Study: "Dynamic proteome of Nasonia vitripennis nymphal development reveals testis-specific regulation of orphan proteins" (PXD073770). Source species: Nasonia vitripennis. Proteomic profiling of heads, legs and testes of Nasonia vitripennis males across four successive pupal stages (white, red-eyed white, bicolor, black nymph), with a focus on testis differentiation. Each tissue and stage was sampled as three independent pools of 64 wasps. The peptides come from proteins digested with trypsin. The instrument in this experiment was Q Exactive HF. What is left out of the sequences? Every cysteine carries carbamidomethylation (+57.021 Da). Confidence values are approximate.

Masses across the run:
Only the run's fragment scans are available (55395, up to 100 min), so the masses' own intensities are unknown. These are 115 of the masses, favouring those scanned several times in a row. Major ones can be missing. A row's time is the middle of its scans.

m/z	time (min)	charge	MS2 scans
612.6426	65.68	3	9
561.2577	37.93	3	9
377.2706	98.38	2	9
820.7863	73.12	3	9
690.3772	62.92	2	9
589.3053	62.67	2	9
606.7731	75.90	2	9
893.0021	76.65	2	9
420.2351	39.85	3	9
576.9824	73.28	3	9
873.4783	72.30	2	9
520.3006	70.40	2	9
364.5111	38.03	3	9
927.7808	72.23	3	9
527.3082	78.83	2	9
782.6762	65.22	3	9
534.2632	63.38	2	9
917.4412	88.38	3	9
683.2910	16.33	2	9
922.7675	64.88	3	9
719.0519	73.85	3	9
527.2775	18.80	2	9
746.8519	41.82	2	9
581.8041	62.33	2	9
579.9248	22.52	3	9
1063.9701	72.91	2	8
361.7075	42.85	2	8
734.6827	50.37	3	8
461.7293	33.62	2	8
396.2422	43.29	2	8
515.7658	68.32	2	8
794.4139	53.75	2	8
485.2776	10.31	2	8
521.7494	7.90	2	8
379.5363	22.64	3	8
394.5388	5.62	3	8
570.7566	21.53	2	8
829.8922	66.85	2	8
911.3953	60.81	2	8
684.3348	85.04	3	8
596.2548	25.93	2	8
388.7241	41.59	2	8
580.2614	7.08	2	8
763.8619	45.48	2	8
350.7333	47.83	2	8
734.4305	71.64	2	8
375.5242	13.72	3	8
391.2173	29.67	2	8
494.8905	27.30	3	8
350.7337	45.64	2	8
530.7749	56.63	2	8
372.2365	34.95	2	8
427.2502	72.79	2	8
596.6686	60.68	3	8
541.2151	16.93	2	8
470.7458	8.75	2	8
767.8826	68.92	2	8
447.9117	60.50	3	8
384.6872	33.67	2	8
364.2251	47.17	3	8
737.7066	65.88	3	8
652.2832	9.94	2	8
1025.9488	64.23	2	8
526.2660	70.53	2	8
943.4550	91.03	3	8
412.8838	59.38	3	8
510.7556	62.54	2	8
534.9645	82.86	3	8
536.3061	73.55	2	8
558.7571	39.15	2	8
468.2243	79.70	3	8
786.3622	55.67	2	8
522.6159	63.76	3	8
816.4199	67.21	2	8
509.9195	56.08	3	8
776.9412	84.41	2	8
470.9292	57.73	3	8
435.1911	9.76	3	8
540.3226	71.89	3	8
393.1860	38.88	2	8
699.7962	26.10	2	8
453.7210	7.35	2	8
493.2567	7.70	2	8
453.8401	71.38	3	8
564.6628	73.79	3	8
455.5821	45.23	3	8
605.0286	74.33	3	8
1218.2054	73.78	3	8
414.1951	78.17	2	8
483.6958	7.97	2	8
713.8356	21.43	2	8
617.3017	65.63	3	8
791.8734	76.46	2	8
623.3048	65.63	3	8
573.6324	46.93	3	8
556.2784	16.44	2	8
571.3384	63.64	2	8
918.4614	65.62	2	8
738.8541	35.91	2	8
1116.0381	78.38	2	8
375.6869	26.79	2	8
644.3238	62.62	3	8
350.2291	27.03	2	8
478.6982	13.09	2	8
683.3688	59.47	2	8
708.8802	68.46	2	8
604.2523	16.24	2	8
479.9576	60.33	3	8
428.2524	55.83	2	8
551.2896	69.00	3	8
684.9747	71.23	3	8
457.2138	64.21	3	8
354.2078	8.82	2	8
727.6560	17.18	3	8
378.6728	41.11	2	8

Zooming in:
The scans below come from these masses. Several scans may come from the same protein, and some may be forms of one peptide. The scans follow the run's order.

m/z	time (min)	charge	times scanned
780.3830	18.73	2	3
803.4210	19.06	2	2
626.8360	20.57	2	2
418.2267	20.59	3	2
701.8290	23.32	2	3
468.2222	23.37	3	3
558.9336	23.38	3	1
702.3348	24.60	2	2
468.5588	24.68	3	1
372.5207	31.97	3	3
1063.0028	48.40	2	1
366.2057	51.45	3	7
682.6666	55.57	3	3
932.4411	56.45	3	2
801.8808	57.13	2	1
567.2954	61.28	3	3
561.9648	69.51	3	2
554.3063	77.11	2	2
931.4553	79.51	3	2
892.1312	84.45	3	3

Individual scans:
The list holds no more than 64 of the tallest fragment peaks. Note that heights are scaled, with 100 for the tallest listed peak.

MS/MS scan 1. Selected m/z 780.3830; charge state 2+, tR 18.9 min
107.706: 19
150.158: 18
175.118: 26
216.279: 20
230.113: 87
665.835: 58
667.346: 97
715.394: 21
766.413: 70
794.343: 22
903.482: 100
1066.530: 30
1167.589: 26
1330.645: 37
Explained peaks: 175.12 [y(1)] | 667.35 [y(5)] | 766.41 [y(6)] | 903.48 [y(7)] | 1066.53 [y(8)] | 1167.59 [y(9)] | 1330.65 [y(10)] | 665.84 [y(10)²⁺] | 230.11 [b(2)] | 794.34 [b(6)]
Proposed sequence: TQYTYHVYSNKR
Certainty: 0.99
Next best: none

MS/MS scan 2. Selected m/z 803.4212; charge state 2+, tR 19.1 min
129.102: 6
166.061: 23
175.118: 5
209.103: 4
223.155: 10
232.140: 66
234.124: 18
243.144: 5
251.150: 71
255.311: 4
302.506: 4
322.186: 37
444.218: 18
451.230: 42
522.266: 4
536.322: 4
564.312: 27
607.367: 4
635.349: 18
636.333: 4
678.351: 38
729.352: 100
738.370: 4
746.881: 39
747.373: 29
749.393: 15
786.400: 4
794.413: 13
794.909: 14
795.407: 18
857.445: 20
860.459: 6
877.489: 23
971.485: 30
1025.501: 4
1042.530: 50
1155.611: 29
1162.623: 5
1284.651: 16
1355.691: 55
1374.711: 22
Explained peaks: 175.12 [y(1)] | 232.14 [y(2)] | 444.22 [y(4)] | 729.35 [y(7)] | 857.45 [y(8)] | 971.49 [y(9)] | 1042.53 [y(10)] | 1155.61 [y(11)] | 1284.65 [y(12)] | 1355.69 [y(13)] | 678.35 [y(13)²⁺] | 746.88 [y(14)²⁺] | 251.15 [b(2)] | 322.19 [b(3)] | 451.23 [b(4)] | 564.31 [b(5)] | 635.35 [b(6)] | 749.39 [b(7)] | 877.49 [b(8)] | 1162.62 [b(11)] | 1374.71 [b(13)] | 1025.50 [y(10)-NH3] | 738.37 [y(14)-NH3²⁺] | 860.46 [b(8)-NH3] | 223.16 [a(2)] | 536.32 [a(5)] | 794.41 [precursor-H2O²⁺] | 794.91 [precursor-NH3²⁺] | 209.10 [int HA] | 243.14 [int NK] | 795.41 [precursor-NH3²⁺ iso1]
Proposed sequence: IHAEIANKPSTPDGR
Certainty: 0.99
Next best: none

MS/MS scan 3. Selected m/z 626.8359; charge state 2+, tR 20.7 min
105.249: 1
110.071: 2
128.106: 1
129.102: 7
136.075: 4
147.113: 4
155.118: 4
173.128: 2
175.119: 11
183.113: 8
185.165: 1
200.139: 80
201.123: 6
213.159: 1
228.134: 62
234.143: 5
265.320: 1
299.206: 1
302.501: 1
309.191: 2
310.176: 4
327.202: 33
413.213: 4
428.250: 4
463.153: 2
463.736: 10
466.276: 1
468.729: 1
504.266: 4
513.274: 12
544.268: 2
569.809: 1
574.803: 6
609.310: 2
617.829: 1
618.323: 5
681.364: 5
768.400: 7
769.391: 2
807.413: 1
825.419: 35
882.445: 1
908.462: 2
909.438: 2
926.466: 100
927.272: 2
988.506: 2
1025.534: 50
Explained peaks: 175.12 [y(1)] | 466.28 [y(3)] | 681.36 [y(5)] | 768.40 [y(6)] | 825.42 [y(7)] | 413.21 [y(7)²⁺] | 926.47 [y(8)] | 463.74 [y(8)²⁺] | 1025.53 [y(9)] | 513.27 [y(9)²⁺] | 569.81 [y(10)²⁺] | 228.13 [b(2)] | 327.20 [b(3)] | 428.25 [b(4)] | 807.41 [y(7)-H2O] | 908.46 [y(8)-H2O] | 909.44 [y(8)-NH3] | 504.27 [y(9)-H2O²⁺] | 309.19 [b(3)-H2O] | 310.18 [b(3)-NH3] | 200.14 [a(2)] | 299.21 [a(3)] | 617.83 [precursor-H2O²⁺] | 618.32 [precursor-NH3²⁺] | 173.13 [int VT-CO] | 183.11 [int VT-H2O] | 185.17 [int LV-CO] | 201.12 [int VT] | 213.16 [int LV] | 136.08 [imm. Y]
Proposed sequence: NLVTGSTNYKR
Certainty: 0.99
Next best: none

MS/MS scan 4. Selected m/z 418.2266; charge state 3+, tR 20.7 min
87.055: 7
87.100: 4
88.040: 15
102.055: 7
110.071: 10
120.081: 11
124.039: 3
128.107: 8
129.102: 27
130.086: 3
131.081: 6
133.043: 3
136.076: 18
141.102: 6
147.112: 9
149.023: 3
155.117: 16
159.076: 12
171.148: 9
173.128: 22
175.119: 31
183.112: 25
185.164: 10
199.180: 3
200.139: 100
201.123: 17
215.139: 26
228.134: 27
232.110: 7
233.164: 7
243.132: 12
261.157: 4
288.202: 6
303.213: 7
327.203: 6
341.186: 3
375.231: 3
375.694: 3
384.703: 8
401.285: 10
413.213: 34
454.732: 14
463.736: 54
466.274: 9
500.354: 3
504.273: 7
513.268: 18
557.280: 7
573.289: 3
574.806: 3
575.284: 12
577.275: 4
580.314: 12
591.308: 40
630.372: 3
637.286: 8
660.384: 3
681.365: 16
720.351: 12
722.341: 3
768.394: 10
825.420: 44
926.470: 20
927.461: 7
Same neutral mass as scan 3, at another charge and at about the same time. Shared peaks include that scan's y(3), y(5), y(6), y(7), y(7)²⁺, y(8), y(8)²⁺ and y(9)²⁺.
Explained peaks: 175.12 [y(1)] | 303.21 [y(2)] | 466.27 [y(3)] | 580.31 [y(4)] | 681.37 [y(5)] | 341.19 [y(5)²⁺] | 768.39 [y(6)] | 384.70 [y(6)²⁺] | 825.42 [y(7)] | 413.21 [y(7)²⁺] | 926.47 [y(8)] | 463.74 [y(8)²⁺] | 513.27 [y(9)²⁺] | 228.13 [b(2)] | 327.20 [b(3)] | 375.69 [y(6)-H2O²⁺] | 454.73 [y(8)-H2O²⁺] | 87.06 [a(1)] | 200.14 [a(2)] | 131.08 [int TG-CO] | 159.08 [int TG] | 173.13 [int VT-CO] | 183.11 [int VT-H2O] | 201.12 [int VT] | 136.08 [imm. Y]
Proposed sequence: NLVTGSTNYKR
Certainty: 0.99
Next best: none

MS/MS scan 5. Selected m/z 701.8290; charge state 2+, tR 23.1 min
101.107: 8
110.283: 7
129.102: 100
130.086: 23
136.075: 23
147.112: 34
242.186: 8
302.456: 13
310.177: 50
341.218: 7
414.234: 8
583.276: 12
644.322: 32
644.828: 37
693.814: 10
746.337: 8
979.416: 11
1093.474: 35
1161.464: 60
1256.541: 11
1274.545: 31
Explained peaks: 147.11 [y(1)] | 310.18 [y(2)] | 583.28 [y(5)] | 746.34 [y(6)] | 1161.46 [y(10)] | 1274.55 [y(11)] | 242.19 [b(2)] | 414.23 [b(4)] | 1093.47 [b(10)] | 1256.54 [b(11)] | 129.10 [y(1)-H2O] | 130.09 [y(1)-NH3] | 101.11 [a(1)] | 136.08 [imm. Y]
Proposed sequence: KLGDNEYSGEYK
Certainty: 0.99
Next best: none

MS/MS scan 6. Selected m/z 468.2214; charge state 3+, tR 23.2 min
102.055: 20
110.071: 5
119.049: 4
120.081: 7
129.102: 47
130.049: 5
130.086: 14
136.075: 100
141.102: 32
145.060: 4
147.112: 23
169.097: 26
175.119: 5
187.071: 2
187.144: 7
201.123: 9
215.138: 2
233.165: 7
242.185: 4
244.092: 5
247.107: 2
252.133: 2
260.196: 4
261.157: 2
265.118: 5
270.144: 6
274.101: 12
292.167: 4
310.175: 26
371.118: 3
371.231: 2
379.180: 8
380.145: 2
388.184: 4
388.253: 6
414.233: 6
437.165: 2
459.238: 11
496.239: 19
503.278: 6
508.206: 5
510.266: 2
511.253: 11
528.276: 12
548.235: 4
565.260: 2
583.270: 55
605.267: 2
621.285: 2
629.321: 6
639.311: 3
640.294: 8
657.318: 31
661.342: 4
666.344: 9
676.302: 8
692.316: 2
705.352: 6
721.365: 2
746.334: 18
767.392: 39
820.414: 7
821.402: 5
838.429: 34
Same neutral mass as scan 5, in a different charge state and at about the same time. Shared peaks include that scan's b(2), b(4), y(1), y(2), y(5) and y(6).
Explained peaks: 147.11 [y(1)] | 310.18 [y(2)] | 496.24 [y(4)] | 583.27 [y(5)] | 746.33 [y(6)] | 242.19 [b(2)] | 414.23 [b(4)] | 528.28 [b(5)] | 657.32 [b(6)] | 129.10 [y(1)-H2O] | 130.09 [y(1)-NH3] | 292.17 [y(2)-H2O] | 565.26 [y(5)-H2O] | 141.10 [b(3)-H2O²⁺] | 510.27 [b(5)-H2O] | 511.25 [b(5)-NH3] | 639.31 [b(6)-H2O] | 640.29 [b(6)-NH3] | 629.32 [a(6)] | 145.06 [int SG] | 187.07 [int GE] | 244.09 [int NE] | 274.10 [int SGE] | 380.15 [int EYS] | 437.17 [int EYSG] | 102.06 [imm. E] | 136.08 [imm. Y]
Proposed sequence: KLGDNEYSGEYK
Certainty: 0.99
Next best: none

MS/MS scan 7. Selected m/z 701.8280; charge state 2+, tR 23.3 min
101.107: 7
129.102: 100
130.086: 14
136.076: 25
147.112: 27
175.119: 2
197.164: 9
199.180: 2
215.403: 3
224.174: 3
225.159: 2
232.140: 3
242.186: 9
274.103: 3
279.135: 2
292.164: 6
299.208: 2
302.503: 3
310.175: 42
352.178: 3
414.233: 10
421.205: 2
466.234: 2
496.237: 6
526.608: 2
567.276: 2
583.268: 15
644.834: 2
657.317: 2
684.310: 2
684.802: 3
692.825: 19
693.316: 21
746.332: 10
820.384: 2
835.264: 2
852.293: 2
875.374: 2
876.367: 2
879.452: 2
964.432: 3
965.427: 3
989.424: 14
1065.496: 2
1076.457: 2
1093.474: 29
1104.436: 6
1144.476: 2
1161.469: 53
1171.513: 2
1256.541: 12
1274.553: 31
Same neutral mass as scan 6, at another charge and at about the same time. The peaks in common include scan 6's b(2), b(4), b(6), y(1), y(2), y(4), y(5) and y(6).
Explained peaks: 147.11 [y(1)] | 310.18 [y(2)] | 496.24 [y(4)] | 583.27 [y(5)] | 746.33 [y(6)] | 875.37 [y(7)] | 989.42 [y(8)] | 1104.44 [y(9)] | 1161.47 [y(10)] | 1274.55 [y(11)] | 242.19 [b(2)] | 299.21 [b(3)] | 414.23 [b(4)] | 657.32 [b(6)] | 820.38 [b(7)] | 964.43 [b(9)] | 1093.47 [b(10)] | 1256.54 [b(11)] | 129.10 [y(1)-H2O] | 130.09 [y(1)-NH3] | 292.16 [y(2)-H2O] | 421.21 [y(3)-H2O] | 224.17 [b(2)-H2O] | 225.16 [b(2)-NH3] | 1076.46 [b(10)-NH3] | 101.11 [a(1)] | 692.83 [precursor-H2O²⁺] | 693.32 [precursor-NH3²⁺] | 274.10 [int SGE] | 136.08 [imm. Y] | 965.43 [b(9) iso1]
Proposed sequence: KLGDNEYSGEYK
Certainty: 0.99
Next best: none

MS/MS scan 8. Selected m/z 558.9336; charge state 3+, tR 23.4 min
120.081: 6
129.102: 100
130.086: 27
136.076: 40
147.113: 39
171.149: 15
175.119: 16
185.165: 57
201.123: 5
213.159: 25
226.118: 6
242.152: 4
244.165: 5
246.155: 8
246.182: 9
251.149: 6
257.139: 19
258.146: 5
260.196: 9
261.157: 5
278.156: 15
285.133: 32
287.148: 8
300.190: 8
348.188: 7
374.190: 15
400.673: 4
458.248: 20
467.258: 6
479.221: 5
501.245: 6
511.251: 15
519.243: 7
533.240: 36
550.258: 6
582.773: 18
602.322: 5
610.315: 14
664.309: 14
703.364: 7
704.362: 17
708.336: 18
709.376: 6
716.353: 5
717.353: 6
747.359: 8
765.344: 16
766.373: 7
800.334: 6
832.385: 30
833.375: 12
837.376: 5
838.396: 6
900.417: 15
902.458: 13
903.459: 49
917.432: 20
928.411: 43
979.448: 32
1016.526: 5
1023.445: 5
Explained peaks: 147.11 [y(1)] | 261.16 [y(2)] | 348.19 [y(3)] | 511.25 [y(4)] | 610.32 [y(5)] | 374.19 [y(6)²⁺] | 501.25 [b(4)] | 664.31 [b(5)] | 765.34 [b(6)] | 928.41 [b(7)] | 533.24 [b(8)²⁺] | 582.77 [b(9)²⁺] | 129.10 [y(1)-H2O] | 130.09 [y(1)-NH3] | 900.42 [a(7)] | 136.08 [imm. Y]
Proposed sequence: DRTQYTYHVYSNK
Certainty: 0.99
Next best: none

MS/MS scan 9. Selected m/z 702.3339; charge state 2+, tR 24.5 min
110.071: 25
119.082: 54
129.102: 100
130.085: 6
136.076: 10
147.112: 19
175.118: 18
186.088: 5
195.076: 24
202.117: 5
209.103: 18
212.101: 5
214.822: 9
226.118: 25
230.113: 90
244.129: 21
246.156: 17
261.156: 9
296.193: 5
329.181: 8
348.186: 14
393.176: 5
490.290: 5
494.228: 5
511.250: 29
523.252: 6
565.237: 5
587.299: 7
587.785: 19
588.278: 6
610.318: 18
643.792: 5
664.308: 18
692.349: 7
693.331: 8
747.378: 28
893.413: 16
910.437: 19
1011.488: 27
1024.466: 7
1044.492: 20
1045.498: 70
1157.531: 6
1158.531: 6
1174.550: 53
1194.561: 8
Relative to scan 1, the neutral mass is about 156.10 Da lighter. Shared peaks include scan 1's b(2). Moved by the same mass: that scan's y(5) to 511.25 (y(4) here), y(6) to 610.32 (y(5) here), y(7) to 747.38 (y(6) here), y(8) to 910.44 (y(7) here), y(9) to 1011.49 (y(8) here).
Explained peaks: 147.11 [y(1)] | 261.16 [y(2)] | 348.19 [y(3)] | 511.25 [y(4)] | 610.32 [y(5)] | 747.38 [y(6)] | 910.44 [y(7)] | 1011.49 [y(8)] | 1174.55 [y(9)] | 230.11 [b(2)] | 393.18 [b(3)] | 494.23 [b(4)] | 893.41 [b(7)] | 129.10 [y(1)-H2O] | 130.09 [y(1)-NH3] | 244.13 [y(2)-NH3] | 1157.53 [y(9)-NH3] | 212.10 [b(2)-H2O] | 202.12 [a(2)] | 693.33 [precursor-H2O²⁺] | 565.24 [int YTYH] | 110.07 [imm. H] | 136.08 [imm. Y] | 1158.53 [y(9)-NH3 iso1]
Proposed sequence: TQYTYHVYSNK
Certainty: 0.99
Next best: none

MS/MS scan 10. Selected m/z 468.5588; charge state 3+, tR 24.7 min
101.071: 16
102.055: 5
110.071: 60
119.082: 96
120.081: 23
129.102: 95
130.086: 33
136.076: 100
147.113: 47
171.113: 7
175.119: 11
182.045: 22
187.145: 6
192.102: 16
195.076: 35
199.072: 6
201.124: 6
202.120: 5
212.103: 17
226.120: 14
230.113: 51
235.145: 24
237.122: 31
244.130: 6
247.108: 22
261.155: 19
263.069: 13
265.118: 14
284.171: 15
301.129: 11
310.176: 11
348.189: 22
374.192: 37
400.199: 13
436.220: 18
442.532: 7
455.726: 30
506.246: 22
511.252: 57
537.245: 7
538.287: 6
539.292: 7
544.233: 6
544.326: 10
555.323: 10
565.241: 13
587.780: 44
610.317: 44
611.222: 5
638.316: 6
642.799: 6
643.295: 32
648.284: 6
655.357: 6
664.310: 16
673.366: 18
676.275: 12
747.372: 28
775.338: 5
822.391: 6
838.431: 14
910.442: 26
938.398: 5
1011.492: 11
Same neutral mass as scan 9, at another charge and at about the same time. Recurring here: scan 9's y(1), y(2), y(3), y(4), y(5), y(6), y(7) and y(8).
Explained peaks: 147.11 [y(1)] | 261.16 [y(2)] | 348.19 [y(3)] | 511.25 [y(4)] | 610.32 [y(5)] | 747.37 [y(6)] | 374.19 [y(6)²⁺] | 910.44 [y(7)] | 455.73 [y(7)²⁺] | 1011.49 [y(8)] | 506.25 [y(8)²⁺] | 587.78 [y(9)²⁺] | 230.11 [b(2)] | 129.10 [y(1)-H2O] | 130.09 [y(1)-NH3] | 244.13 [y(2)-NH3] | 642.80 [y(10)-H2O²⁺] | 643.30 [y(10)-NH3²⁺] | 212.10 [b(2)-H2O] | 202.12 [a(2)] | 237.12 [int YT-CO] | 247.11 [int YT-H2O] | 265.12 [int YT] | 301.13 [int YH] | 400.20 [int YHV] | 565.24 [int YTYH] | 101.07 [imm. Q] | 110.07 [imm. H] | 136.08 [imm. Y]
Proposed sequence: TQYTYHVYSNK
Certainty: 0.99
Next best: none

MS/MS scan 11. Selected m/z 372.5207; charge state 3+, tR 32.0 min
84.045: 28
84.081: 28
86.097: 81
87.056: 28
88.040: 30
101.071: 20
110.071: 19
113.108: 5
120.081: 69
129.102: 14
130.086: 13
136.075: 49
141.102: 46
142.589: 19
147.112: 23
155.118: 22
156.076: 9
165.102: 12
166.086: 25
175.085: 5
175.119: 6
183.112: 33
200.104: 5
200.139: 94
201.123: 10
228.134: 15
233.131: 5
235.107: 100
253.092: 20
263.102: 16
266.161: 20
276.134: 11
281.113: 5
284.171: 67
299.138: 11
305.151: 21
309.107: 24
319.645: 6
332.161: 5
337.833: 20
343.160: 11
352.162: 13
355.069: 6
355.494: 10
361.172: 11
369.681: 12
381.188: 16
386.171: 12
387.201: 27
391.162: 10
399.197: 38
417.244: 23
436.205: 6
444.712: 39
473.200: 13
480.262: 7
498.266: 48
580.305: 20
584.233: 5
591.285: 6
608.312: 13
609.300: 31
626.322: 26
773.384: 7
Explained peaks: 147.11 [y(1)] | 284.17 [y(2)] | 142.59 [y(2)²⁺] | 399.20 [y(3)] | 200.10 [y(3)²⁺] | 498.27 [y(4)] | 626.32 [y(5)] | 387.20 [y(6)²⁺] | 444.71 [y(7)²⁺] | 228.13 [b(2)] | 343.16 [b(3)] | 129.10 [y(1)-H2O] | 130.09 [y(1)-NH3] | 266.16 [y(2)-H2O] | 381.19 [y(3)-H2O] | 608.31 [y(5)-H2O] | 609.30 [y(5)-NH3] | 305.15 [y(5)-NH3²⁺] | 473.20 [b(4)-NH3] | 87.06 [a(1)] | 200.14 [a(2)] | 235.11 [int DF-CO] | 253.09 [int DH] | 263.10 [int DF] | 276.13 [int FQ] | 352.16 [int VDH] | 391.16 [int DFQ] | 84.05 [imm. Q-NH3] | 84.08 [imm. K-NH3] | 86.10 [imm. L/I] | 88.04 [imm. D] | 101.07 [imm. Q] | 110.07 [imm. H] | 120.08 [imm. F]
Proposed sequence: NIDFQVDHK
Certainty: 0.99
Next best: none

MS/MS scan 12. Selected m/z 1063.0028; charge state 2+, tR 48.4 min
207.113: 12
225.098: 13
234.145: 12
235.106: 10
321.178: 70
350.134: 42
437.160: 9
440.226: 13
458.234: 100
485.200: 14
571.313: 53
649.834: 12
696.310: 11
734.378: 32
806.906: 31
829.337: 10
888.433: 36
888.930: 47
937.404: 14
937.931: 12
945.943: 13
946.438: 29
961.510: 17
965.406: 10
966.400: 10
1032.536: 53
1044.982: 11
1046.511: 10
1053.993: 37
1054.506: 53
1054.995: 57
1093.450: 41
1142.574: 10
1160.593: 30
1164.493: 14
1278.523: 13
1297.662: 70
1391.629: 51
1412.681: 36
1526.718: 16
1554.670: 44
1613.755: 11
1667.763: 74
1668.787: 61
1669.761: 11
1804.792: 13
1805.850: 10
Explained peaks: 234.15 [y(2)] | 321.18 [y(3)] | 458.23 [y(4)] | 571.31 [y(5)] | 734.38 [y(6)] | 961.51 [y(8)] | 1032.54 [y(9)] | 1160.59 [y(10)] | 1297.66 [y(11)] | 1412.68 [y(12)] | 806.91 [y(14)²⁺] | 888.43 [y(15)²⁺] | 945.94 [y(16)²⁺] | 235.11 [b(2)] | 350.13 [b(3)] | 965.41 [b(8)] | 1093.45 [b(9)] | 1164.49 [b(10)] | 1278.52 [b(11)] | 1391.63 [b(12)] | 696.31 [b(12)²⁺] | 1554.67 [b(13)] | 1667.76 [b(14)] | 946.44 [b(16)²⁺] | 440.23 [y(4)-H2O] | 1142.57 [y(10)-H2O] | 937.93 [b(16)-NH3²⁺] | 207.11 [a(2)] | 937.40 [a(8)] | 1053.99 [precursor-H2O²⁺] | 1054.51 [precursor-NH3²⁺] | 225.10 [int HS] | 888.93 [y(15)²⁺ iso1]
Proposed sequence: YADYSLDHQANLYLHSSK
Certainty: 0.99
Next best: none

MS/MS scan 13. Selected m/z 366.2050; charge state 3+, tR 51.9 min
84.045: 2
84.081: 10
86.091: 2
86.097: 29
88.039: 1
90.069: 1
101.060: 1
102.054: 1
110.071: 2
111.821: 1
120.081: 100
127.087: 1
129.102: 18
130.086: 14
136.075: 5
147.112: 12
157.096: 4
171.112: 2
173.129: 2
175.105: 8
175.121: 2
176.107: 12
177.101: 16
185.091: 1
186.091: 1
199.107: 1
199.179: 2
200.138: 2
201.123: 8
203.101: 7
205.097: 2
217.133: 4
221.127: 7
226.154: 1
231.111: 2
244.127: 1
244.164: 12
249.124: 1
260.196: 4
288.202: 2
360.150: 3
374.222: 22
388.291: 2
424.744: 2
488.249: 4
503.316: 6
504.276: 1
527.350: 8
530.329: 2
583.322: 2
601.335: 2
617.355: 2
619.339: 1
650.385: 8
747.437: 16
Explained peaks: 147.11 [y(1)] | 260.20 [y(2)] | 388.29 [y(3)] | 503.32 [y(4)] | 650.39 [y(5)] | 747.44 [y(6)] | 374.22 [y(6)²⁺] | 424.74 [y(7)²⁺] | 249.12 [b(2)] | 129.10 [y(1)-H2O] | 130.09 [y(1)-NH3] | 231.11 [b(2)-H2O] | 221.13 [a(2)] | 171.11 [int TP-CO] | 185.09 [int TT-H2O] | 199.11 [int TP] | 203.10 [int TT] | 244.13 [int DK] | 488.25 [int PFDK] | 504.28 [int FDKL] | 601.34 [int PFDKL] | 84.08 [imm. K-NH3] | 86.10 [imm. L/I] | 88.04 [imm. D] | 120.08 [imm. F]
Proposed sequence: FTTPFDKLK
Certainty: 0.99
Next best: none

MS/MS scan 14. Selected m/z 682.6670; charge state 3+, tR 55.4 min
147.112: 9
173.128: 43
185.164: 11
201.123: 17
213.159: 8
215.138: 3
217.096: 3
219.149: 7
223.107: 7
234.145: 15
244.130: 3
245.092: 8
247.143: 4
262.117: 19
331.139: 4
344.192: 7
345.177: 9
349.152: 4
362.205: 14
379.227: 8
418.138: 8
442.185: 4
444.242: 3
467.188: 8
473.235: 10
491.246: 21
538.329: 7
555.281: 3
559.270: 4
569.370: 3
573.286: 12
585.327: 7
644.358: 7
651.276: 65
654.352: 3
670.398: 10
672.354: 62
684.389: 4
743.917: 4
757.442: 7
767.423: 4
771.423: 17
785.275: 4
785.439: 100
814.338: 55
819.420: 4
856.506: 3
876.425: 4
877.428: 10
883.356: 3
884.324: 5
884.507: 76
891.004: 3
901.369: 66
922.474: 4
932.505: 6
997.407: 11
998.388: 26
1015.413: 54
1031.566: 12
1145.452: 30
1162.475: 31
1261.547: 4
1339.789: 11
Explained peaks: 147.11 [y(1)] | 234.15 [y(2)] | 362.21 [y(3)] | 491.25 [y(4)] | 651.28 [y(5)] | 814.34 [y(6)] | 901.37 [y(7)] | 1015.41 [y(8)] | 1162.48 [y(9)] | 1261.55 [y(10)] | 201.12 [b(2)] | 444.24 [b(4)] | 573.29 [b(5)] | 672.35 [b(6)] | 785.44 [b(7)] | 884.51 [b(8)] | 1031.57 [b(9)] | 344.19 [y(3)-H2O] | 345.18 [y(3)-NH3] | 473.24 [y(4)-H2O] | 883.36 [y(7)-H2O] | 442.19 [y(7)-H2O²⁺] | 997.41 [y(8)-H2O] | 998.39 [y(8)-NH3] | 1145.45 [y(9)-NH3] | 555.28 [b(5)-H2O] | 767.42 [b(7)-H2O] | 173.13 [a(2)] | 644.36 [a(6)] | 757.44 [a(7)] | 856.51 [a(8)] | 185.16 [int VL-CO] | 213.16 [int VL] | 219.15 [int VF-CO] | 244.13 [int DK] | 247.14 [int VF] | 262.12 [int FN] | 331.14 [int FNS-H2O] | 349.15 [int FNS] | 418.14 [int CEQ]
Proposed sequence: LSDKEVLVFNSYCEQSK
Certainty: 0.99
Next best: none

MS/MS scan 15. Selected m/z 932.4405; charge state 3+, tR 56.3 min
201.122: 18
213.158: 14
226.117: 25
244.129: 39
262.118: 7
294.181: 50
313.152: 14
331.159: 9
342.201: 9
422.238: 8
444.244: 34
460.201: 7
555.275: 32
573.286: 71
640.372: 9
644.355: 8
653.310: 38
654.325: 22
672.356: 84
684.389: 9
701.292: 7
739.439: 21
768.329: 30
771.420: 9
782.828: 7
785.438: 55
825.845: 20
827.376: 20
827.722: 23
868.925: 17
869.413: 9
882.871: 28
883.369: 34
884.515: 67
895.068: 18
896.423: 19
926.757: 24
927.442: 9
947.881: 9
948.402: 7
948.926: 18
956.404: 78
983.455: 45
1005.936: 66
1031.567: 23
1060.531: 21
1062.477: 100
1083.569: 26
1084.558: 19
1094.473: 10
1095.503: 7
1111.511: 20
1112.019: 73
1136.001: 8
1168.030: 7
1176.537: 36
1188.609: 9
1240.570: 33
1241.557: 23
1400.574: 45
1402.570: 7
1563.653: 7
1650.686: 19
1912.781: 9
Compared with scan 14, the neutral mass is about 749.32 Da heavier. Shared peaks include that scan's b(2), b(4), b(5), b(6), b(7), b(8) and b(9). Shifted by that mass: that scan's y(1) to 896.42 (y(7) here), y(2) to 983.46 (y(8) here), y(3) to 1111.51 (y(9) here), y(4) to 1240.57 (y(10) here), y(5) to 1400.57 (y(11) here).
Explained peaks: 294.18 [y(2)] | 422.24 [y(3)] | 653.31 [y(5)] | 768.33 [y(6)] | 896.42 [y(7)] | 983.46 [y(8)] | 1111.51 [y(9)] | 1240.57 [y(10)] | 1400.57 [y(11)] | 1563.65 [y(12)] | 1650.69 [y(13)] | 825.85 [y(13)²⁺] | 882.87 [y(14)²⁺] | 956.40 [y(15)²⁺] | 1005.94 [y(16)²⁺] | 1062.48 [y(17)²⁺] | 1112.02 [y(18)²⁺] | 1176.54 [y(19)²⁺] | 201.12 [b(2)] | 444.24 [b(4)] | 573.29 [b(5)] | 672.36 [b(6)] | 785.44 [b(7)] | 884.52 [b(8)] | 1031.57 [b(9)] | 1094.47 [y(9)-NH3] | 947.88 [y(15)-NH3²⁺] | 1168.03 [y(19)-NH3²⁺] | 555.28 [b(5)-H2O] | 644.36 [a(6)] | 926.76 [precursor-NH3³⁺] | 213.16 [int VL] | 244.13 [int DK] | 262.12 [int FN] | 313.15 [int SDK-H2O] | 331.16 [int SDK] | 342.20 [int EVL] | 460.20 [int SDKE] | 883.37 [y(14)²⁺ iso1]
Proposed sequence: LSDKEVLVFNSYCEQSKDCAQFK
Certainty: 0.99
Next best: none

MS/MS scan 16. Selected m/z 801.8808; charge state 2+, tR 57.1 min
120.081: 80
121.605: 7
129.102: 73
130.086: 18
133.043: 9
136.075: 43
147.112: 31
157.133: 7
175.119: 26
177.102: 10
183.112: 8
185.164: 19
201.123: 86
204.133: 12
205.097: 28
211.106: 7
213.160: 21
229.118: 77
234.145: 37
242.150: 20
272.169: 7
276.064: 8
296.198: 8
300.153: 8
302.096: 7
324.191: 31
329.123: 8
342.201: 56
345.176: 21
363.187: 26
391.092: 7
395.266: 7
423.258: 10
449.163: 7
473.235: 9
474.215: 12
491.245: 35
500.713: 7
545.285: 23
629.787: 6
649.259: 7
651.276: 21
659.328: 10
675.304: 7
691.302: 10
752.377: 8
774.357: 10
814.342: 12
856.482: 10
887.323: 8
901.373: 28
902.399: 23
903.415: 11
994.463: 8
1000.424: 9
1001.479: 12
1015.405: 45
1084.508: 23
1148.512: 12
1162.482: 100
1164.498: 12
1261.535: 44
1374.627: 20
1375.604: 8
Compared with scan 14, this peptide measures about 443.23 Da lighter. Shared peaks include that scan's y(2), y(4), y(5), y(6), y(7), y(8), y(9) and y(10). Moved by the same mass: scan 14's b(6) to 229.12 (b(2) here), b(7) to 342.20 (b(3) here).
Explained peaks: 147.11 [y(1)] | 234.15 [y(2)] | 491.25 [y(4)] | 651.28 [y(5)] | 814.34 [y(6)] | 901.37 [y(7)] | 1015.41 [y(8)] | 1162.48 [y(9)] | 1261.54 [y(10)] | 1374.63 [y(11)] | 229.12 [b(2)] | 342.20 [b(3)] | 129.10 [y(1)-H2O] | 130.09 [y(1)-NH3] | 345.18 [y(3)-NH3] | 473.24 [y(4)-H2O] | 474.22 [y(4)-NH3] | 211.11 [b(2)-H2O] | 324.19 [b(3)-H2O] | 423.26 [b(4)-H2O] | 201.12 [a(2)] | 185.16 [int VL-CO] | 213.16 [int VL] | 120.08 [imm. F] | 133.04 [imm. C(cam)] | 136.08 [imm. Y]
Proposed sequence: EVLVFNSYCEQSK
Certainty: 0.95
Next best: none
Probable second peptide in the scan: VDLQM[Oxidation]VQDNPLCR, charge 2, m/z 802.38; its peaks: 175.12 [y(1)] | 545.29 [y(4)] | 659.33 [y(5)] | 774.36 [y(6)] | 1001.48 [y(8)] | 1148.51 [y(9)]

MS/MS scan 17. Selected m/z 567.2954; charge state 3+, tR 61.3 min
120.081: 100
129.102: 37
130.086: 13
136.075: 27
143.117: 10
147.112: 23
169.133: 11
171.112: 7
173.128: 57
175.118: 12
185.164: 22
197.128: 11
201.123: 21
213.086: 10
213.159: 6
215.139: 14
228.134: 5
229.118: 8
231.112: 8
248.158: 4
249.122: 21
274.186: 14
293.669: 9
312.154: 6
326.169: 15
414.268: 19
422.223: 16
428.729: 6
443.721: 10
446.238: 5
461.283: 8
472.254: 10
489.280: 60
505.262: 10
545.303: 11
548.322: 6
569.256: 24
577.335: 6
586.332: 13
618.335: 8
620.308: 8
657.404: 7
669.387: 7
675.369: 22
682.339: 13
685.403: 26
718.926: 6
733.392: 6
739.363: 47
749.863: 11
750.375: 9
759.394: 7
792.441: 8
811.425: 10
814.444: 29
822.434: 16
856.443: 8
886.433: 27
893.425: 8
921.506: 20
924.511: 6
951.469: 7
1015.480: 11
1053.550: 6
Explained peaks: 147.11 [y(1)] | 248.16 [y(2)] | 422.22 [y(4)] | 569.26 [y(5)] | 682.34 [y(6)] | 739.36 [y(7)] | 886.43 [y(8)] | 443.72 [y(8)²⁺] | 1015.48 [y(9)] | 489.28 [b(4)] | 586.33 [b(5)] | 293.67 [b(5)²⁺] | 685.40 [b(6)] | 814.44 [b(7)] | 129.10 [y(1)-H2O] | 130.09 [y(1)-NH3] | 505.26 [y(5)-CH4SO] | 675.37 [y(7)-CH4SO] | 822.43 [y(8)-CH4SO] | 951.47 [y(9)-CH4SO] | 472.25 [b(4)-NH3] | 461.28 [a(4)] | 657.40 [a(6)] | 143.12 [int GL-CO] | 169.13 [int VP-CO] | 171.11 [int GL] | 197.13 [int VP] | 201.12 [int VE-CO] | 229.12 [int VE] | 326.17 [int PVE] | 120.08 [imm. F]
Proposed sequence: KFNVPVEFGLM[Oxidation]SSTK
Certainty: 0.99
Next best: none

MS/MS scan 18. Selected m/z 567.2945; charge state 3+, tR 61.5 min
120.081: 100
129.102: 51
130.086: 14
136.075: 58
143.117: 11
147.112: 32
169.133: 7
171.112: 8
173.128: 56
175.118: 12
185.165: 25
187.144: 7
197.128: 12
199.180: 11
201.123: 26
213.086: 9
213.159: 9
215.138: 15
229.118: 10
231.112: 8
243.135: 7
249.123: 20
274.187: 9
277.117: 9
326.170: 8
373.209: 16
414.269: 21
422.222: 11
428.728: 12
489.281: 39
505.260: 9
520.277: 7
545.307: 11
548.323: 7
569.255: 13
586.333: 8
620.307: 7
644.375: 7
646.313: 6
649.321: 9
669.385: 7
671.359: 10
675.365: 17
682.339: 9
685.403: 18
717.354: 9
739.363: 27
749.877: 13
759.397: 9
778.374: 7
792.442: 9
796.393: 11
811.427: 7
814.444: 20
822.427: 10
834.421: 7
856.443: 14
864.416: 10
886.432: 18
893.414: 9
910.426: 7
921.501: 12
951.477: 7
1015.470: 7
The same precursor as scan 17 and at about the same time. Recurring here: that scan's b(7), y(1), y(4), y(5), y(6), y(7), y(8) and y(9).
Explained peaks: 147.11 [y(1)] | 422.22 [y(4)] | 569.26 [y(5)] | 682.34 [y(6)] | 739.36 [y(7)] | 886.43 [y(8)] | 1015.47 [y(9)] | 489.28 [b(4)] | 586.33 [b(5)] | 685.40 [b(6)] | 814.44 [b(7)] | 129.10 [y(1)-H2O] | 130.09 [y(1)-NH3] | 505.26 [y(5)-CH4SO] | 675.37 [y(7)-CH4SO] | 822.43 [y(8)-CH4SO] | 951.48 [y(9)-CH4SO] | 326.17 [int PVE] | 120.08 [imm. F]
Proposed sequence: KFNVPVEFGLM[Oxidation]SSTK
Certainty: 0.99
Next best: none
Probable second peptide in the scan: YKLATSENFEELMK, charge 3, m/z 568.28; its peaks: 520.28 [y(4)] | 649.32 [y(5)] | 796.39 [y(6)] | 910.43 [y(7)]

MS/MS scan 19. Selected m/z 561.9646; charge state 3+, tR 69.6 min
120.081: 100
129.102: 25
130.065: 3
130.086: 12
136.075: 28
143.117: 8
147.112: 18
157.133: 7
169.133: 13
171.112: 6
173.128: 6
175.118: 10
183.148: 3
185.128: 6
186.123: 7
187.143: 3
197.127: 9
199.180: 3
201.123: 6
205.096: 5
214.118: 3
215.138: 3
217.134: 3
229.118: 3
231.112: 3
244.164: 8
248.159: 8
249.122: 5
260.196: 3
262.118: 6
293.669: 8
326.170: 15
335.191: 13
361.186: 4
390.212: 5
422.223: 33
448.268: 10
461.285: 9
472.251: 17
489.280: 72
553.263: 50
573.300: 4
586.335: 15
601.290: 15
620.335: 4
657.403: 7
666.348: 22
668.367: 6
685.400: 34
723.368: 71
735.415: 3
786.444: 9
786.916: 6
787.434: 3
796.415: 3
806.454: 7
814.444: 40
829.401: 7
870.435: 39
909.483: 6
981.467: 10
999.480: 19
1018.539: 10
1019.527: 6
Against scan 18, the neutral mass is about 15.99 Da lighter. Shared peaks include that scan's b(4), b(5), b(6), b(7), y(1) and y(4). Moved by the same mass: that scan's y(5) to 553.26, y(6) to 666.35, y(7) to 723.37, y(8) to 870.44, y(9) to 999.48.
Explained peaks: 147.11 [y(1)] | 248.16 [y(2)] | 335.19 [y(3)] | 422.22 [y(4)] | 553.26 [y(5)] | 666.35 [y(6)] | 723.37 [y(7)] | 870.44 [y(8)] | 999.48 [y(9)] | 390.21 [b(3)] | 489.28 [b(4)] | 586.34 [b(5)] | 293.67 [b(5)²⁺] | 685.40 [b(6)] | 814.44 [b(7)] | 1018.54 [b(9)] | 129.10 [y(1)-H2O] | 130.09 [y(1)-NH3] | 981.47 [y(9)-H2O] | 472.25 [b(4)-NH3] | 668.37 [b(6)-NH3] | 461.29 [a(4)] | 657.40 [a(6)] | 786.44 [a(7)] | 143.12 [int GL-CO] | 169.13 [int VP-CO] | 171.11 [int GL] | 186.12 [int NV-CO] | 197.13 [int VP] | 201.12 [int VE-CO] | 205.10 [int FG] | 214.12 [int NV] | 229.12 [int VE] | 262.12 [int FN] | 326.17 [int PVE] | 361.19 [int FNV] | 120.08 [imm. F]
Proposed sequence: KFNVPVEFGLMSSTK
Certainty: 0.99
Next best: none

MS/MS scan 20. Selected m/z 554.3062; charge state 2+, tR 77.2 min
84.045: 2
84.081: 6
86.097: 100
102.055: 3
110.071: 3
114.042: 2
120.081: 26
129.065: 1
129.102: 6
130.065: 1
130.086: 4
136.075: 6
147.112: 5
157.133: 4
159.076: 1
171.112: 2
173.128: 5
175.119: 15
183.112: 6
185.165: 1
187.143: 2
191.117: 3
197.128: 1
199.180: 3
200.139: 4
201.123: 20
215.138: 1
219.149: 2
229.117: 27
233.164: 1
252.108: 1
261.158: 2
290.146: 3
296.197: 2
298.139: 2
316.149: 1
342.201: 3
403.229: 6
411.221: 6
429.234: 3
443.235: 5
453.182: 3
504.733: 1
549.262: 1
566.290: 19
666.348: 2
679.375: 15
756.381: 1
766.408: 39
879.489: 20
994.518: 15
Explained peaks: 175.12 [y(1)] | 290.15 [y(2)] | 403.23 [y(3)] | 566.29 [y(4)] | 679.38 [y(5)] | 766.41 [y(6)] | 879.49 [y(7)] | 994.52 [y(8)] | 229.12 [b(2)] | 342.20 [b(3)] | 429.23 [b(4)] | 549.26 [y(4)-NH3] | 411.22 [b(4)-H2O] | 201.12 [a(2)] | 298.14 [int DIS-H2O] | 316.15 [int DIS] | 86.10 [imm. L/I] | 136.08 [imm. Y]
Proposed sequence: IDISLYLDR
Certainty: 0.99
Next best: none

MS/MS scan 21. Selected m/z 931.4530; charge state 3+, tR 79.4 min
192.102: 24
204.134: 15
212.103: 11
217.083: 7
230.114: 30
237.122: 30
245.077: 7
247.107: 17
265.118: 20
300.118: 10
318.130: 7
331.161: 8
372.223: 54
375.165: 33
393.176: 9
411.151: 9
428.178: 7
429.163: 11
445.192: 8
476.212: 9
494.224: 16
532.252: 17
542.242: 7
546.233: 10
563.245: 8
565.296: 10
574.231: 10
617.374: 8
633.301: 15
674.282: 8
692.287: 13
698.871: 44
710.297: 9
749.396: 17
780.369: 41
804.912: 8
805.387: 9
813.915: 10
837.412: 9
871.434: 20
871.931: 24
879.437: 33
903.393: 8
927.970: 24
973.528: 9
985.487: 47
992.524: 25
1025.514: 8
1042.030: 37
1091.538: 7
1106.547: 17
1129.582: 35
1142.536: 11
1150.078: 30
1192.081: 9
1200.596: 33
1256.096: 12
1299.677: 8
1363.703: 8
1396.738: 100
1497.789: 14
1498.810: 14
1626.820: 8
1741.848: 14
Explained peaks: 204.13 [y(2)] | 372.22 [y(4)] | 532.25 [y(5)] | 633.30 [y(6)] | 780.37 [y(7)] | 879.44 [y(8)] | 992.52 [y(9)] | 1129.58 [y(10)] | 565.30 [y(10)²⁺] | 1299.68 [y(12)] | 1396.74 [y(13)] | 698.87 [y(13)²⁺] | 1497.79 [y(14)] | 749.40 [y(14)²⁺] | 1626.82 [y(15)] | 813.92 [y(15)²⁺] | 1741.85 [y(16)] | 871.43 [y(16)²⁺] | 927.97 [y(17)²⁺] | 985.49 [y(18)²⁺] | 1042.03 [y(19)²⁺] | 1106.55 [y(20)²⁺] | 1150.08 [y(21)²⁺] | 1200.60 [y(22)²⁺] | 265.12 [b(2)] | 393.18 [b(3)] | 494.22 [b(4)] | 710.30 [b(6)] | 804.91 [y(15)-H2O²⁺] | 1192.08 [y(22)-NH3²⁺] | 1256.10 [y(23)-NH3²⁺] | 247.11 [b(2)-H2O] | 375.17 [b(3)-H2O] | 476.21 [b(4)-H2O] | 563.25 [b(5)-H2O] | 692.29 [b(6)-H2O] | 237.12 [a(2)] | 212.10 [int TQ-H2O] | 217.08 [int SE] | 230.11 [int TQ] | 245.08 [int DE] | 300.12 [int TSE-H2O] | 318.13 [int TSE] | 331.16 [int TQT] | 445.19 [int SEID] | 617.37 [int PGIHLV] | 871.93 [y(16)²⁺ iso1]
Proposed sequence: YTQTSEIDLDETPGIHLVFTCPAGK
Certainty: 0.99
Next best: none

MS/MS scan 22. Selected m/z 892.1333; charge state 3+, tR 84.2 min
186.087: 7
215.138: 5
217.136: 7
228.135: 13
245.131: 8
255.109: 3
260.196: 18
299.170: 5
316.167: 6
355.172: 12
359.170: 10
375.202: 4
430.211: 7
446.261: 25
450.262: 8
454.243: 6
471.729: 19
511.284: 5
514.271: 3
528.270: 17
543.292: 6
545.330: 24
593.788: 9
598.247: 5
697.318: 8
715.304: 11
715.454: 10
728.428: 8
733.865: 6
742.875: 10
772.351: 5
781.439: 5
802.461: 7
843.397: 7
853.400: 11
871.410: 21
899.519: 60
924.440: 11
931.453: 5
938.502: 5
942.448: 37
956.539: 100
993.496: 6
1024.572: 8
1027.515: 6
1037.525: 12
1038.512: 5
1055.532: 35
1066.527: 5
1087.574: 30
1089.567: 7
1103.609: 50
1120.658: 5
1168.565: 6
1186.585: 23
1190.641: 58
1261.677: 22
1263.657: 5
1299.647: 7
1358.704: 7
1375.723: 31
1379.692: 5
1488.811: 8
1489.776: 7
Explained peaks: 260.20 [y(2)] | 446.26 [y(4)] | 545.33 [y(5)] | 802.46 [y(8)] | 899.52 [y(9)] | 450.26 [y(9)²⁺] | 956.54 [y(10)] | 1103.61 [y(11)] | 1190.64 [y(12)] | 1261.68 [y(13)] | 1375.72 [y(14)] | 1488.81 [y(15)] | 772.35 [b(7)] | 871.41 [b(8)] | 942.45 [b(9)] | 471.73 [b(9)²⁺] | 1055.53 [b(10)] | 528.27 [b(10)²⁺] | 1186.59 [b(11)] | 593.79 [b(11)²⁺] | 1299.65 [b(12)] | 742.88 [b(14)²⁺] | 543.29 [y(11)-H2O²⁺] | 1358.70 [y(14)-NH3] | 598.25 [b(5)-H2O] | 697.32 [b(6)-H2O] | 853.40 [b(8)-H2O] | 924.44 [b(9)-H2O] | 1037.53 [b(10)-H2O] | 1038.51 [b(10)-NH3] | 1168.57 [b(11)-H2O] | 733.87 [b(14)-H2O²⁺] | 186.09 [int NA] | 217.14 [int IM-CO] | 228.14 [int LN] | 245.13 [int IM] | 299.17 [int LNA] | 316.17 [int AIM] | 430.21 [int MLNA] | 511.28 [int PSGIVG]
Proposed sequence: ENDKEVGVAIMLNASFGPSGIVGELK
Certainty: 0.99
Next best: none

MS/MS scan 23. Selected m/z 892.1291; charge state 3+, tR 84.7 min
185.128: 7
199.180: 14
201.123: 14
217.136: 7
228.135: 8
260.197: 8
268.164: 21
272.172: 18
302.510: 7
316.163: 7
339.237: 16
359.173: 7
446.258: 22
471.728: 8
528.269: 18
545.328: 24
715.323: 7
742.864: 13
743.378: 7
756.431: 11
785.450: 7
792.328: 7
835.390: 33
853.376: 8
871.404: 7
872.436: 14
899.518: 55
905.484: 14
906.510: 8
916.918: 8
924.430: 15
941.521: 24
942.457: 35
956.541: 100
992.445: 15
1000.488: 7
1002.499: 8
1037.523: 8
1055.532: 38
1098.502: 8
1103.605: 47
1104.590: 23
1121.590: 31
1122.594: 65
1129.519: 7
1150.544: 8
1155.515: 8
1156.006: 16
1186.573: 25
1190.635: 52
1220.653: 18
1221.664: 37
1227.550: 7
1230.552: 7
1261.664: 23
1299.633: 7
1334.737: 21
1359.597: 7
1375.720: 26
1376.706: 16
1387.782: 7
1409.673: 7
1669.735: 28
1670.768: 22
The same precursor as scan 22 and at about the same time. Shared peaks include scan 22's y(4), y(5), y(9), y(10), y(11), y(12), y(13) and y(14).
Explained peaks: 260.20 [y(2)] | 446.26 [y(4)] | 545.33 [y(5)] | 899.52 [y(9)] | 956.54 [y(10)] | 1103.61 [y(11)] | 1190.64 [y(12)] | 1261.66 [y(13)] | 1375.72 [y(14)] | 715.32 [b(6)] | 871.40 [b(8)] | 942.46 [b(9)] | 471.73 [b(9)²⁺] | 1055.53 [b(10)] | 528.27 [b(10)²⁺] | 1186.57 [b(11)] | 742.86 [b(14)²⁺] | 924.43 [b(9)-H2O] | 1037.52 [b(10)-H2O] | 185.13 [int AI] | 228.14 [int LN] | 359.17 [int MLN]
Proposed sequence: ENDKEVGVAIMLNASFGPSGIVGELK
Certainty: 0.99
Next best: none

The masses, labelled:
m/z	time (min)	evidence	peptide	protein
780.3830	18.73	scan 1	TQYTYHVYSNKR	Apolipophorins (A0A7M7G5E8)
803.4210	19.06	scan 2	IHAEIANKPSTPDGR	Apolipophorins (A0A7M7G5E8)
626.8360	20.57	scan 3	NLVTGSTNYKR	Apolipophorins (A0A7M7G5E8)
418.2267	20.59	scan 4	NLVTGSTNYKR	Apolipophorins (A0A7M7G5E8)
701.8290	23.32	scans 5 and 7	KLGDNEYSGEYK	Apolipophorins (A0A7M7G5E8)
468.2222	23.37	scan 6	KLGDNEYSGEYK	Apolipophorins (A0A7M7G5E8)
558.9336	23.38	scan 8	DRTQYTYHVYSNK	Apolipophorins (A0A7M7G5E8)
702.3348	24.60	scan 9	TQYTYHVYSNK	Apolipophorins (A0A7M7G5E8)
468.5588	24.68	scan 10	TQYTYHVYSNK	Apolipophorins (A0A7M7G5E8)
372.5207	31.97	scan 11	NIDFQVDHK	Apolipophorins (A0A7M7G5E8)
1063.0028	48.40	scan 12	YADYSLDHQANLYLHSSK	Apolipophorins (A0A7M7G5E8)
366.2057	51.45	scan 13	FTTPFDKLK	Apolipophorins (A0A7M7G5E8)
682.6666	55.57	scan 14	LSDKEVLVFNSYCEQSK	Apolipophorins (A0A7M7G5E8)
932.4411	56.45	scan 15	LSDKEVLVFNSYCEQSKDCAQFK	Apolipophorins (A0A7M7G5E8)
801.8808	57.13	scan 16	EVLVFNSYCEQSK	Apolipophorins (A0A7M7G5E8)
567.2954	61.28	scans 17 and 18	KFNVPVEFGLM[Oxidation]SSTK	Apolipophorins (A0A7M7G5E8)
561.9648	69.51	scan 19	KFNVPVEFGLMSSTK	Apolipophorins (A0A7M7G5E8)
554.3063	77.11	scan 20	IDISLYLDR	Apolipophorins (A0A7M7G5E8)
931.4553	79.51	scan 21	YTQTSEIDLDETPGIHLVFTCPAGK	Apolipophorins (A0A7M7G5E8)
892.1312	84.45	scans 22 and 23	ENDKEVGVAIMLNASFGPSGIVGELK	Apolipophorins (A0A7M7G5E8)

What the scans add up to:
- Scans 1, 2, 3, 4, 5, 6, 7, 8, 9, 10, 11, 12, 13, 14, 15, 16, 17, 18, 19, 20, 21, 22 and 23: 16 peptides of Apolipophorins (100120378, A0A7M7G5E8). These scans cover residues 1836-1853, 1873-1897, 1906-1917, 1955-1969, 1981-1991, 2027-2075, 2100-2146 and 2178-2186 of its 3385 residues.